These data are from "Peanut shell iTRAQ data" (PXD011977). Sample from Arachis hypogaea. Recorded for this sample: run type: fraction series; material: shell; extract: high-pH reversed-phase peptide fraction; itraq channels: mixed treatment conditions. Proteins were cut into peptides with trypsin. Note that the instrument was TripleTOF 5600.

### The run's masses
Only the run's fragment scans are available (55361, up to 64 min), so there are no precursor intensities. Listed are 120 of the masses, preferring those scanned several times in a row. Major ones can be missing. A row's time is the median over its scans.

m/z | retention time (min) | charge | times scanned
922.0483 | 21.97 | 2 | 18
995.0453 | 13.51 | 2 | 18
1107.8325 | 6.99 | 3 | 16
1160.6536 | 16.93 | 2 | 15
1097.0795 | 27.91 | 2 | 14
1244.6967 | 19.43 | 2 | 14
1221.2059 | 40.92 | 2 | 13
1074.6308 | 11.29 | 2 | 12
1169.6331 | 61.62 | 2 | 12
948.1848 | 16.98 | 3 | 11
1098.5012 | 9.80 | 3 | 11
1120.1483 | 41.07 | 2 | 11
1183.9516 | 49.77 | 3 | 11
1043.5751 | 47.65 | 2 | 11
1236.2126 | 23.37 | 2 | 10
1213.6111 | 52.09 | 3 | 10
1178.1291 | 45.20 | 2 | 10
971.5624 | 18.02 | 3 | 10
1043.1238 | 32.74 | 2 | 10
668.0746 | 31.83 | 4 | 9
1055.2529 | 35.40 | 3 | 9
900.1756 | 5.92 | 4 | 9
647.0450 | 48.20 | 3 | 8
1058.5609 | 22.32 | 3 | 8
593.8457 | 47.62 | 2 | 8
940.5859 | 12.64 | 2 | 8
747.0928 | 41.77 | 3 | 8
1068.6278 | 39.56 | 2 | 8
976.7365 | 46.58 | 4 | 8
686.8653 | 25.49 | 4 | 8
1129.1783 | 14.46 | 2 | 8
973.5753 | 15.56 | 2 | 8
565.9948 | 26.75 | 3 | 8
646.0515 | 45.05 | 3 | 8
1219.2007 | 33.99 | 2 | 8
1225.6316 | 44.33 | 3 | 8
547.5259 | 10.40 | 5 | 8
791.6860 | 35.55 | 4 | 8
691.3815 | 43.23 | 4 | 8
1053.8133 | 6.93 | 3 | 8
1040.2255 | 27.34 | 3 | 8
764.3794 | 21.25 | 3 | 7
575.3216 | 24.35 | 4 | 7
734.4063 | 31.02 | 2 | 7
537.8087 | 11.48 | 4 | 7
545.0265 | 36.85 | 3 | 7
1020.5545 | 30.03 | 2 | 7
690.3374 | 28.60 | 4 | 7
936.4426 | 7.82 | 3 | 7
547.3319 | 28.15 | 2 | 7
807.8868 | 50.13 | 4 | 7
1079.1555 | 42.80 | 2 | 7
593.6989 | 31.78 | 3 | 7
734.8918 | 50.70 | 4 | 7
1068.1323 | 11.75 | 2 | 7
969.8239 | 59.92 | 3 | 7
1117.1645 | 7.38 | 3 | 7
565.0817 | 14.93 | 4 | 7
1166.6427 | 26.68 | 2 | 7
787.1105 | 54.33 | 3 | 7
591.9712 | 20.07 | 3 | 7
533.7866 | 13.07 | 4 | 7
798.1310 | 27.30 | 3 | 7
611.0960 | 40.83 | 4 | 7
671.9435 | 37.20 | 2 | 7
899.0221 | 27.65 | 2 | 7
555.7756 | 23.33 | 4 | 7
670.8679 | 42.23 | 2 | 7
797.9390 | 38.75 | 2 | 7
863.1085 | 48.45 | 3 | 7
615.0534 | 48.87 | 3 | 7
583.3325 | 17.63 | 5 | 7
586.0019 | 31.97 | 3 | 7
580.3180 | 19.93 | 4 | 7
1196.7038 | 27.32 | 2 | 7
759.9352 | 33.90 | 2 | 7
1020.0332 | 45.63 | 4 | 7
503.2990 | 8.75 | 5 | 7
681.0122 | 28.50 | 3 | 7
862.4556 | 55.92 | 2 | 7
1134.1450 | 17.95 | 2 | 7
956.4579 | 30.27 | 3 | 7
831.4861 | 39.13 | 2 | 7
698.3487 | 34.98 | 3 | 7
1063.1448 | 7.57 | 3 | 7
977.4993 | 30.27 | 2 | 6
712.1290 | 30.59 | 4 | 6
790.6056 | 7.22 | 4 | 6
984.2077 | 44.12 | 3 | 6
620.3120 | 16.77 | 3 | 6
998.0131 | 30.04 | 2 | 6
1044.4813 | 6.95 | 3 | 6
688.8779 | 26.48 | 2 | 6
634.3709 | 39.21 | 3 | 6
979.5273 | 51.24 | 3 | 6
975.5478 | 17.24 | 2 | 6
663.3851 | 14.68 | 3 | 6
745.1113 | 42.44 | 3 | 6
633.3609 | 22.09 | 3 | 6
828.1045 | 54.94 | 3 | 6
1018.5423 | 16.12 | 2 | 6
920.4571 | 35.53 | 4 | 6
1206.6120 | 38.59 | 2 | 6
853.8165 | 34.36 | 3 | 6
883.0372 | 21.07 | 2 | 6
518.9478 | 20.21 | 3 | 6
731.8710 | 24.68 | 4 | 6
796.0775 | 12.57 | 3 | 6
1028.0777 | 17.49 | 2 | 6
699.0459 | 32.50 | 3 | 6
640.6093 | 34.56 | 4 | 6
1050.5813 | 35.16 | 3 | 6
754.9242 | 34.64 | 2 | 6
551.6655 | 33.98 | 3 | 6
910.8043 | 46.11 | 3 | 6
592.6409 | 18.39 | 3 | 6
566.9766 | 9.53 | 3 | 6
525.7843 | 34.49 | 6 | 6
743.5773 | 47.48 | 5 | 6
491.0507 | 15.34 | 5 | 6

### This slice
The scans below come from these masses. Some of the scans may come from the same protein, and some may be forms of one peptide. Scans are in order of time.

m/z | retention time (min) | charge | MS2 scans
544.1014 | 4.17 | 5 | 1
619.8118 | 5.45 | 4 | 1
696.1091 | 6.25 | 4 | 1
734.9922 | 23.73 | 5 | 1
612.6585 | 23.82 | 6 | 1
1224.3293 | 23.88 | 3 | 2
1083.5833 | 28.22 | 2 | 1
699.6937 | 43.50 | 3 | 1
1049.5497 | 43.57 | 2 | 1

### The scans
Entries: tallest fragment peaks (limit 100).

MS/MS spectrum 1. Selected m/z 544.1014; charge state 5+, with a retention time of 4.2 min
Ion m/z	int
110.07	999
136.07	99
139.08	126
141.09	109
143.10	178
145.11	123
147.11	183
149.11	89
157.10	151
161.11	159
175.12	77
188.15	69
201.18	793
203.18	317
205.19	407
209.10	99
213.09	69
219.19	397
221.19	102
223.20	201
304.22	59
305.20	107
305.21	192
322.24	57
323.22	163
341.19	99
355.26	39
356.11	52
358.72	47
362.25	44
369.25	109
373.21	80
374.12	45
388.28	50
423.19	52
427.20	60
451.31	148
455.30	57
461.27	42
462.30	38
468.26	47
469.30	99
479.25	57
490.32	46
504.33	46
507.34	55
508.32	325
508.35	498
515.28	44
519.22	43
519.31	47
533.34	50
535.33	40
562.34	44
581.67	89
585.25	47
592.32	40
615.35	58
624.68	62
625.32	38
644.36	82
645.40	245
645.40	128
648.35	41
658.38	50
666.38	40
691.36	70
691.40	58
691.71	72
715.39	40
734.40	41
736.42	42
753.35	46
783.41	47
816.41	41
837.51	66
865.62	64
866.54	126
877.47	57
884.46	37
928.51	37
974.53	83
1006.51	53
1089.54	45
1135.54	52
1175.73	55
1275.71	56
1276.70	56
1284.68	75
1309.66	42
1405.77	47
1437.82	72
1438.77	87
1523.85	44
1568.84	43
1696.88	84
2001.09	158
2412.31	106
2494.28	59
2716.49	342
Marked peaks:
mz,ion
110.07,imm H
508.35,y(2)
2001.09,b(9)
451.31,y(1)
645.40,y(3)
866.54,b(2)
369.25,b(1)(2+)
469.30,b(3)(2+)
581.67,b(7)(3+)
974.53,y(6)
624.68,b(8)(3+)
479.25,y(6)-NH3(2+)
358.72,y(4)(2+)
1089.54,y(7)
Top hit: [iTRAQ8plex]-K[iTRAQ8plex]EAK[iTRAQ8plex]EEDEEAHGK[iTRAQ8plex] - almost certain, 99%
Protein: Abscisic stress-ripening protein (Ahy_B09g099345, A0A444XUG3)

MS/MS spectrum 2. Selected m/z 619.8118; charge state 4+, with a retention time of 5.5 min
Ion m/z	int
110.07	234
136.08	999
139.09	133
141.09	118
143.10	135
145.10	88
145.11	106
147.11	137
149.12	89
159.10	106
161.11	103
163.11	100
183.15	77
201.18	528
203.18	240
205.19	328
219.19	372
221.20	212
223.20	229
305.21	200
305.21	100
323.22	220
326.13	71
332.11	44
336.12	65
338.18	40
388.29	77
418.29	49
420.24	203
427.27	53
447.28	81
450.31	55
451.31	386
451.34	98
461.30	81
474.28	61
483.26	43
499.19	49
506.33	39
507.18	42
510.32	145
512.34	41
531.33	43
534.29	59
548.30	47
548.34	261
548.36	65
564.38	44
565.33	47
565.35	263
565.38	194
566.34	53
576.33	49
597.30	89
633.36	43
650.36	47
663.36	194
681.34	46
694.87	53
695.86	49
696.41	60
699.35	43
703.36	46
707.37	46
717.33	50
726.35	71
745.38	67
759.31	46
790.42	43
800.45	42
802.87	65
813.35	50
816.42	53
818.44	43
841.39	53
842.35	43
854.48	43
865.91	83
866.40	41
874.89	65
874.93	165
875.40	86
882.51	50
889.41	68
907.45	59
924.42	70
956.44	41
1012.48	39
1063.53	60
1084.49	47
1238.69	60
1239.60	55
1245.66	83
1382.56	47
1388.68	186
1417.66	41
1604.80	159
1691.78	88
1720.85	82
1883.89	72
Marked peaks:
mz,ion
136.08,imm Y
565.35,y(2)
548.34,b(2)
663.36,b(3)
1388.68,b(9)
874.93,b(13)(2+)
305.21,intact tag
1691.78,b(12)
865.91,b(13)-H2O(2+)
889.41,b(5)-H2O
745.38,b(10)(2+)
1063.53,b(6)
907.45,y(13)(2+)
707.37,y(10)(2+)
332.11,internal DTD
854.48,y(5)-H2O
866.40,b(13)-NH3(2+)
956.44,b(14)(2+)
Top hit: K[iTRAQ8plex]DDEDRPIDTDSGYNK[iTRAQ8plex] - about even, 45%; K[iTRAQ8plex]DDEDRPLDTDSGYNK[iTRAQ8plex] - less likely, 20%
I/L variants: identical fragment masses.
Protein: Abscisic stress-ripening protein (Ahy_B09g099345, A0A444XUG3), if the peptide is right

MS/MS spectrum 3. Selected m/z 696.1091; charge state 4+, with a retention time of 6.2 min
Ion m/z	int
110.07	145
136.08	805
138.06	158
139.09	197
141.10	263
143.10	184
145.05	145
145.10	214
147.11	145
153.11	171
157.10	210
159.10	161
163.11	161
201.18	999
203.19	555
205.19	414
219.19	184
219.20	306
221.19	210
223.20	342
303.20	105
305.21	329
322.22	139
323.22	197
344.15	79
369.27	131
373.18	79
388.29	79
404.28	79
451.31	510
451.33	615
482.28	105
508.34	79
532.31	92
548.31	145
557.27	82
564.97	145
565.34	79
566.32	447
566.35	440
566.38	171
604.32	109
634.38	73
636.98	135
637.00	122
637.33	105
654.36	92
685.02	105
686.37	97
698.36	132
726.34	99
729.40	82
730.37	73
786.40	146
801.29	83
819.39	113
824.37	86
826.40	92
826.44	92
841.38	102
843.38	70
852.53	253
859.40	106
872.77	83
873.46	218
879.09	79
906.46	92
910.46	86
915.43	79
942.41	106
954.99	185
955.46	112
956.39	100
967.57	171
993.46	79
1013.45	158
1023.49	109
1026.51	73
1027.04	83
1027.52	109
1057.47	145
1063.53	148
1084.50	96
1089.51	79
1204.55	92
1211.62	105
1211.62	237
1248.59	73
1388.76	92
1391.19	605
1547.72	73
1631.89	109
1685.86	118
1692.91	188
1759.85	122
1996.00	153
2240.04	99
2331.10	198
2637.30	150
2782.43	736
Marked peaks:
mz,ion
136.08,imm Y
451.33,y(1)
566.35,y(2)
305.21,intact tag
852.53,b(2)
1211.62,b(5)
873.46,y(5)
2331.10,b(15)
1692.91,b(9)
954.99,b(11)(2+)
967.57,b(3)
1996.00,b(12)
564.97,b(9)(3+)
369.27,b(1)(2+)
637.00,b(11)(3+)
1685.86,y(12)
685.02,b(13)(3+)
1204.55,y(8)
1027.04,b(13)(2+)
729.40,y(3)
Top hit: [iTRAQ8plex]-K[iTRAQ8plex]DDEDRPIDTDSGYN[Deamidated]K[iTRAQ8plex] - more likely than not, 65%; [iTRAQ8plex]-K[iTRAQ8plex]DDEDRPLDTDSGYN[Deamidated]K[iTRAQ8plex] - less likely, 35%
I/L variants: identical fragment masses.
Protein: Abscisic stress-ripening protein (Ahy_B09g099345, A0A444XUG3)

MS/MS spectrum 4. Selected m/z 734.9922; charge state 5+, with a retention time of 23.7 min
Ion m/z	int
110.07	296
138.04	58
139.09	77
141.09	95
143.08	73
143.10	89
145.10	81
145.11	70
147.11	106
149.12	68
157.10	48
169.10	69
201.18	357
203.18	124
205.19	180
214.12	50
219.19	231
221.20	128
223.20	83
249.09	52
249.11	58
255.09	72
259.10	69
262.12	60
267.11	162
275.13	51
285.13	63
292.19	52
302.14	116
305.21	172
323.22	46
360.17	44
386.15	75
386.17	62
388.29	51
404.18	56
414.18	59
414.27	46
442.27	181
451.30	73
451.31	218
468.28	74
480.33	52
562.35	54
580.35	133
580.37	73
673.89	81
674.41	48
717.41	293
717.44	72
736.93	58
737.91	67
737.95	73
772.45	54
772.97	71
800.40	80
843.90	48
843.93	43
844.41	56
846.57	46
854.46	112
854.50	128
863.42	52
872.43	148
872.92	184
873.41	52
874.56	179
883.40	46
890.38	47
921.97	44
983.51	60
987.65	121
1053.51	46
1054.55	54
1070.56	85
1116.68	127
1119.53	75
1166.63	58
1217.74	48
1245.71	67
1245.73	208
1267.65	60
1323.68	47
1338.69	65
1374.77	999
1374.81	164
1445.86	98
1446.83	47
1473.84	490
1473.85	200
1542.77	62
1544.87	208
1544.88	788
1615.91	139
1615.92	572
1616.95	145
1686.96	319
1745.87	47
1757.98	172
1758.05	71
Marked peaks:
mz,ion
1374.77,b(6)
1544.88,b(8)
1615.92,b(9)
1686.96,b(10)
110.07,imm H
717.41,y(3)
451.31,y(1)
1245.73,b(5)
1473.85,b(7)
872.92,y(13)(2+)+i
442.27,b(1)
874.56,b(2)
305.21,intact tag
1757.98,b(11)
872.43,y(13)(2+)
1116.68,b(4)
987.65,b(3)
854.46,y(4)
800.40,y(11)(2+)
580.37,y(2)
1338.69,y(8)
1542.77,y(10)
1267.65,y(7)
983.51,y(5)
562.35,y(2)-H2O
292.19,b(2)(3+)
863.42,y(13)-H2O(2+)
1217.74,a(5)
414.27,a(1)
846.57,a(2)
921.97,y(14)(2+)
843.93,y(12)(2+)
Top hit: [iTRAQ8plex]-HK[iTRAQ8plex]IEEEVAAAAAVGSGGFAFHEHHEK[iTRAQ8plex] - almost certain, 99%
Protein: Abscisic stress-ripening protein (Ahy_B09g099345, A0A444XUG3)

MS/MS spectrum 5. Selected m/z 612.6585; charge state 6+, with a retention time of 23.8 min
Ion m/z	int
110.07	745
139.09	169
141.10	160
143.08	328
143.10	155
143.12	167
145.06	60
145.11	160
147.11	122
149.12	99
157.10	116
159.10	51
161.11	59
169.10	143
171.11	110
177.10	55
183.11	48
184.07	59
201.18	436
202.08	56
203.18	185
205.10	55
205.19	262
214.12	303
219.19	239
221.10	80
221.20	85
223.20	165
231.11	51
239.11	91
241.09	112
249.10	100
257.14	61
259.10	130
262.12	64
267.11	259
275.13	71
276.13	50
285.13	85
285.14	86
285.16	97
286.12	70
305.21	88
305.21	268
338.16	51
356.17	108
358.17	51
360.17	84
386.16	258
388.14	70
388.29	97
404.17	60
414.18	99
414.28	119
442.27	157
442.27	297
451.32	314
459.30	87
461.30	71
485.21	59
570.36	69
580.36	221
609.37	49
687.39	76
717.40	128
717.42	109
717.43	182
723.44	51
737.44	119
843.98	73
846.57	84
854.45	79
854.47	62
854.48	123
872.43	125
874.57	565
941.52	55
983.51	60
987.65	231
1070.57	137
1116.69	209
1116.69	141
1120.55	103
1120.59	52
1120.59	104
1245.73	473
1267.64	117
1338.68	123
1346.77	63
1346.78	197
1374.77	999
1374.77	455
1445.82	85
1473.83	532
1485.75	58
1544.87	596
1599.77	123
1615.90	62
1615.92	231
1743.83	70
Same neutral mass as scan 4, in a different charge state and at about the same time. Shared peaks include scan 4's b(9), y(1), y(2), y(3), y(5), y(7), y(8) and y(13)(2+).
Marked peaks:
mz,ion
110.07,imm H
1544.87,b(8)
874.57,b(2)
1473.83,b(7)
1245.73,b(5)
1374.77,b(6)
451.32,y(1)
214.12,internal AAA
442.27,b(1)
305.21,intact tag
386.16,internal HEH-H2O
987.65,b(3)
1615.92,b(9)
580.36,y(2)
1346.78,a(6)
1116.69,b(4)
872.43,y(13)(2+)
854.48,y(4)
1599.77,y(11)
1338.68,y(8)
737.44,b(7)(2+)
414.28,a(1)
1267.64,y(7)
717.42,y(3)
356.17,internal AFH
846.57,a(2)
843.98,b(10)(2+)
1743.83,y(13)
262.12,internal GGF
404.17,internal HEH
983.51,y(5)
485.21,internal AFHE
1485.75,y(9)
1120.59,y(6)
276.13,internal GFA
Top hit: [iTRAQ8plex]-HK[iTRAQ8plex]IEEEVAAAAAVGSGGFAFHEHHEK[iTRAQ8plex] - almost certain, 99%
Protein: Abscisic stress-ripening protein (Ahy_B09g099345, A0A444XUG3)

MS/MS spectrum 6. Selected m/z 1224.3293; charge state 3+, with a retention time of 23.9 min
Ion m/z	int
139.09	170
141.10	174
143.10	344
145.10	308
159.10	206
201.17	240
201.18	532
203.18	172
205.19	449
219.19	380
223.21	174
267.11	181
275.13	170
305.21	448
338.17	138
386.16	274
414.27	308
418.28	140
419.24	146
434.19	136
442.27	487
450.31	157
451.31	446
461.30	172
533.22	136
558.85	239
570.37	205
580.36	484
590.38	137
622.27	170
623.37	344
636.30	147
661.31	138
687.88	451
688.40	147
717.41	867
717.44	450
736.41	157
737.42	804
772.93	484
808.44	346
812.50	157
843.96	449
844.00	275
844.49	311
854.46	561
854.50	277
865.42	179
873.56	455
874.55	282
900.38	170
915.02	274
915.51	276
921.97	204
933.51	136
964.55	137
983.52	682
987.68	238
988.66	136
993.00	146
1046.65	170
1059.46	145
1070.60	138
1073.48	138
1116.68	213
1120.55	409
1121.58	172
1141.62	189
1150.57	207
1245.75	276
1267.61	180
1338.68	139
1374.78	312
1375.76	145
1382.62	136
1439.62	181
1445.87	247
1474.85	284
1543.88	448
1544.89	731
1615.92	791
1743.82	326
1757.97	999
The same neutral mass as scan 4, at another charge and at about the same time. Recurring here: that scan's b(9), b(11), y(1), y(2), y(3), y(5), y(8) and y(14)(2+).
Marked peaks:
mz,ion
1757.97,b(11)
717.41,y(3)
737.42,b(7)(2+)
1615.92,b(9)
1544.89,b(8)
983.52,y(5)
442.27,b(1)
580.36,y(2)
687.88,b(6)(2+)
305.21,intact tag
451.31,y(1)
623.37,b(5)(2+)
1743.82,y(13)
1374.78,b(6)
414.27,a(1)
1245.75,b(5)
844.00,b(10)(2+)
915.02,b(12)(2+)
558.85,b(4)(2+)
1116.68,b(4)
921.97,y(14)(2+)
267.11,internal HE
419.24,y(4)-NH3(2+)
993.00,y(16)(2+)
1338.68,y(8)
964.55,b(13)(2+)
Top hit: [iTRAQ8plex]-HK[iTRAQ8plex]IEEEVAAAAAVGSGGFAFHEHHEK[iTRAQ8plex] - almost certain, 99%
Protein: Abscisic stress-ripening protein (Ahy_B09g099345, A0A444XUG3)

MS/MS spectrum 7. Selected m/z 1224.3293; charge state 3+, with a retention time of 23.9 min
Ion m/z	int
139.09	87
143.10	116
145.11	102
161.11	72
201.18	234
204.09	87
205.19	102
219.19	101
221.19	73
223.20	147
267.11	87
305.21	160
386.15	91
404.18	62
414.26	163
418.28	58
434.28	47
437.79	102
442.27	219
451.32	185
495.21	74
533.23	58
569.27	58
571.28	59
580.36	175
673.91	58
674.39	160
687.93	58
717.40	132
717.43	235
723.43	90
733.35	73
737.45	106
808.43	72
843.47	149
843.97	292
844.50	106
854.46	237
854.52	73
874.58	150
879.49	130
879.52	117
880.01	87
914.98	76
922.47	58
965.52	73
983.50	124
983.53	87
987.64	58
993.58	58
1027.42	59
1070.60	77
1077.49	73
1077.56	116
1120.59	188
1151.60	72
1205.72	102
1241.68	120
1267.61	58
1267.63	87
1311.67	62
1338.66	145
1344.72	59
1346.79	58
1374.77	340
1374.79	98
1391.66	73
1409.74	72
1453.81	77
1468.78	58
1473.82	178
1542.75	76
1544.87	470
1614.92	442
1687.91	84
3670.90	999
The same precursor as scan 6 and at about the same time. Shared peaks include that scan's b(1), b(6), b(8), y(1), y(2) and y(5).
Marked peaks:
mz,ion
1544.87,b(8)
843.97,b(10)(2+)
854.46,y(4)
717.43,y(3)
442.27,b(1)
1120.59,y(6)
451.32,y(1)
580.36,y(2)
874.58,b(2)
879.49,b(11)(2+)
437.79,b(2)(2+)
1374.79,b(6)
983.53,y(5)
1267.63,y(7)
1542.75,y(10)
965.52,y(5)-H2O
1344.72,b(21)(2+)
1468.78,b(23)-H2O(2+)
987.64,b(3)
1346.79,a(6)
Top hit: [iTRAQ8plex]-HK[iTRAQ8plex]IEEEVAAAAAVGSGGFAFHEHHEK[iTRAQ8plex] - almost certain, 99%
Protein: Abscisic stress-ripening protein (Ahy_B09g099345, A0A444XUG3)

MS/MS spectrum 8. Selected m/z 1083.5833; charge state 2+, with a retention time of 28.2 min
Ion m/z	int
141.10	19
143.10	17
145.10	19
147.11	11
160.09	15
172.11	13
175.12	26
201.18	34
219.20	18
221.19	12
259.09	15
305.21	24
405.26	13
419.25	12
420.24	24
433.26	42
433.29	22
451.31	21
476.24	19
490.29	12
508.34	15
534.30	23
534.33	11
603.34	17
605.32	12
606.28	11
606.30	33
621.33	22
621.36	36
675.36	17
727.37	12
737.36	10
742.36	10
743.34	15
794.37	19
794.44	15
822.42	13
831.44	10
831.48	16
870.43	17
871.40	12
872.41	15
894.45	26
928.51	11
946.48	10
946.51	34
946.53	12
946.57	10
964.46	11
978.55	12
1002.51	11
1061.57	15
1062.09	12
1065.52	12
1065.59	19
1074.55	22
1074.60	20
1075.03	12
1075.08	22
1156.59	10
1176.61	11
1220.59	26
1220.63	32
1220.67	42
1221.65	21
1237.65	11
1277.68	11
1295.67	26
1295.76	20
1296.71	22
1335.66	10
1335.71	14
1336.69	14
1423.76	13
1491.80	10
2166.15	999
Marked peaks:
mz,ion
2166.15,parent
433.26,b(1)
1220.67,y(11)
621.36,b(3)
946.51,b(6)
175.12,y(1)
1075.08,parent-NH3(2+)
603.34,b(3)-H2O
831.48,b(5)
928.51,b(6)-H2O
1335.66,y(12)
Top hit: [iTRAQ8plex]-QTSPLN[Deamidated]SSSTTINLLER - about even, 40%; [iTRAQ8plex]-QSHLTHRTASSPSLPSR - less likely, 25%
The fragments do not clearly separate these candidates.
Protein: Uncharacterized protein (Ahy_A06g028755, A0A445CRR2), if the peptide is right

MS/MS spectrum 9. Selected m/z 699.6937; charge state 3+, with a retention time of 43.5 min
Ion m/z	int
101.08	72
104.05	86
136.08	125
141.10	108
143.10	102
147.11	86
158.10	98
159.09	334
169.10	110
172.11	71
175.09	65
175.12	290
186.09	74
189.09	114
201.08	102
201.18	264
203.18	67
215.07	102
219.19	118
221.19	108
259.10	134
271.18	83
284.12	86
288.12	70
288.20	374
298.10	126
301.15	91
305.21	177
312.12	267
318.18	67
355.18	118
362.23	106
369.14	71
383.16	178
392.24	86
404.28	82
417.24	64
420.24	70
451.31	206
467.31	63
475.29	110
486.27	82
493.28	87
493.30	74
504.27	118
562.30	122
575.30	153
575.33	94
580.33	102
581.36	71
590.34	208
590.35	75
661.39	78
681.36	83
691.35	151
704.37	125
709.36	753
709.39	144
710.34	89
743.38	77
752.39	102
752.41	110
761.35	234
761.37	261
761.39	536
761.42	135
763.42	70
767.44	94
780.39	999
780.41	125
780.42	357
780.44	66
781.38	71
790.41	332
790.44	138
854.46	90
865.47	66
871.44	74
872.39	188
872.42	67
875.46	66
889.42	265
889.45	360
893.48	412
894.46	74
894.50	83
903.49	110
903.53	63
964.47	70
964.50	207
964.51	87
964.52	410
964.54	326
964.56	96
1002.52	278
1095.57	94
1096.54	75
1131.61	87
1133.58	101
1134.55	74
Marked peaks:
mz,ion
709.36,b(4)
893.48,b(6)
964.52,b(7)
288.20,y(2)
889.45,y(8)
175.12,y(1)
1002.52,y(9)
761.37,y(7)
305.21,intact tag
575.30,y(5)
691.35,b(4)-H2O
704.37,y(6)
780.41,b(5)
562.30,b(3)-H2O
504.27,y(4)
475.29,b(2)-H2O
752.41,a(5)
580.33,b(3)
1133.58,y(10)
1095.57,b(8)
392.24,b(1)
104.05,imm M
271.18,y(2)-NH3
486.27,y(4)-H2O
743.38,y(7)-H2O
493.30,b(2)
871.44,y(8)-H2O
872.42,y(8)-NH3
875.46,b(6)-H2O
417.24,y(3)
Top hit: [iTRAQ8plex]-STSEALAMLQGEASELR - almost certain, 99%
Protein: Uncharacterized protein (Ahy_A06g028755, A0A445CRR2)

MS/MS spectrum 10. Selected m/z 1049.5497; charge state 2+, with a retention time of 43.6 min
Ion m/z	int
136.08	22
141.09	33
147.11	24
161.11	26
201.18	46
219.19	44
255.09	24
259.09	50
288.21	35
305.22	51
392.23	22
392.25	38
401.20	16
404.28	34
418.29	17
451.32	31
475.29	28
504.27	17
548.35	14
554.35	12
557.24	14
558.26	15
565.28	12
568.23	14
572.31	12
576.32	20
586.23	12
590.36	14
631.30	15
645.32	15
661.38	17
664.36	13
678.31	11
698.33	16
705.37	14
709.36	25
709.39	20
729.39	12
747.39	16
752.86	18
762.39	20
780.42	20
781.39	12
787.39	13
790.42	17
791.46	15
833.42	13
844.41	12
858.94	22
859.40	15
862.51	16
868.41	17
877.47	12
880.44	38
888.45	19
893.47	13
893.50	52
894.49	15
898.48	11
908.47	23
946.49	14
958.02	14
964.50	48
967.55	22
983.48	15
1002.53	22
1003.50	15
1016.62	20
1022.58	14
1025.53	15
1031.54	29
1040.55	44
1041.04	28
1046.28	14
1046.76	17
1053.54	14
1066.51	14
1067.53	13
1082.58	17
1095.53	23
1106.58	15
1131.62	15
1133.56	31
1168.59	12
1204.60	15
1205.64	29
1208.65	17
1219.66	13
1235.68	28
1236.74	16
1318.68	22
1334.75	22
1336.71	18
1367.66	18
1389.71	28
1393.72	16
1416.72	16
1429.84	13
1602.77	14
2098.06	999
Marked peaks:
mz,ion
893.50,b(6)
305.22,intact tag
1133.56,y(10)
475.29,b(2)-H2O
709.36,b(4)
1318.68,b(10)-H2O
1002.53,y(9)
762.39,b(5)-H2O
780.42,b(5)
1336.71,b(10)
504.27,y(4)
1208.65,b(9)
1393.72,b(11)
1204.60,y(11)
844.41,y(16)-H2O(2+)
Top hit: [iTRAQ8plex]-STSEALAMLQGEASELR selected as M+1 - highly likely, 85%
Protein: Uncharacterized protein (Ahy_A06g028755, A0A445CRR2)

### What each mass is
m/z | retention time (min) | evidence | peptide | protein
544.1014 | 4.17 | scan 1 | [iTRAQ8plex]-K[iTRAQ8plex]EAK[iTRAQ8plex]EEDEEAHGK[iTRAQ8plex] | Abscisic stress-ripening protein (A0A444XUG3)
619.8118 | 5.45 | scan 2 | K[iTRAQ8plex]DDEDRPIDTDSGYNK[iTRAQ8plex] (only a guess) | Abscisic stress-ripening protein (A0A444XUG3), if the peptide is right
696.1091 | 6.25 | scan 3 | [iTRAQ8plex]-K[iTRAQ8plex]DDEDRPIDTDSGYN[Deamidated]K[iTRAQ8plex] (I or L uncertain) | Abscisic stress-ripening protein (A0A444XUG3)
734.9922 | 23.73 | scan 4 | [iTRAQ8plex]-HK[iTRAQ8plex]IEEEVAAAAAVGSGGFAFHEHHEK[iTRAQ8plex] | Abscisic stress-ripening protein (A0A444XUG3)
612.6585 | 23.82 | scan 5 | [iTRAQ8plex]-HK[iTRAQ8plex]IEEEVAAAAAVGSGGFAFHEHHEK[iTRAQ8plex] | Abscisic stress-ripening protein (A0A444XUG3)
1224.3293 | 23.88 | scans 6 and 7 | [iTRAQ8plex]-HK[iTRAQ8plex]IEEEVAAAAAVGSGGFAFHEHHEK[iTRAQ8plex] | Abscisic stress-ripening protein (A0A444XUG3)
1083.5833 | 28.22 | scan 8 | [iTRAQ8plex]-QTSPLN[Deamidated]SSSTTINLLER (only a guess) | Uncharacterized protein (A0A445CRR2), if the peptide is right
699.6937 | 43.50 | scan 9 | [iTRAQ8plex]-STSEALAMLQGEASELR | Uncharacterized protein (A0A445CRR2)
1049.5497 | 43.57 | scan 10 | [iTRAQ8plex]-STSEALAMLQGEASELR selected as M+1 | Uncharacterized protein (A0A445CRR2)

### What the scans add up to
- Scans 1, 3, 4, 5, 6 and 7: 3 peptides of Abscisic stress-ripening protein (Ahy_B09g099345, A0A444XUG3). These scans cover residues 15-30 and 178-216 of its 223 residues. Scan 2 may belong here too.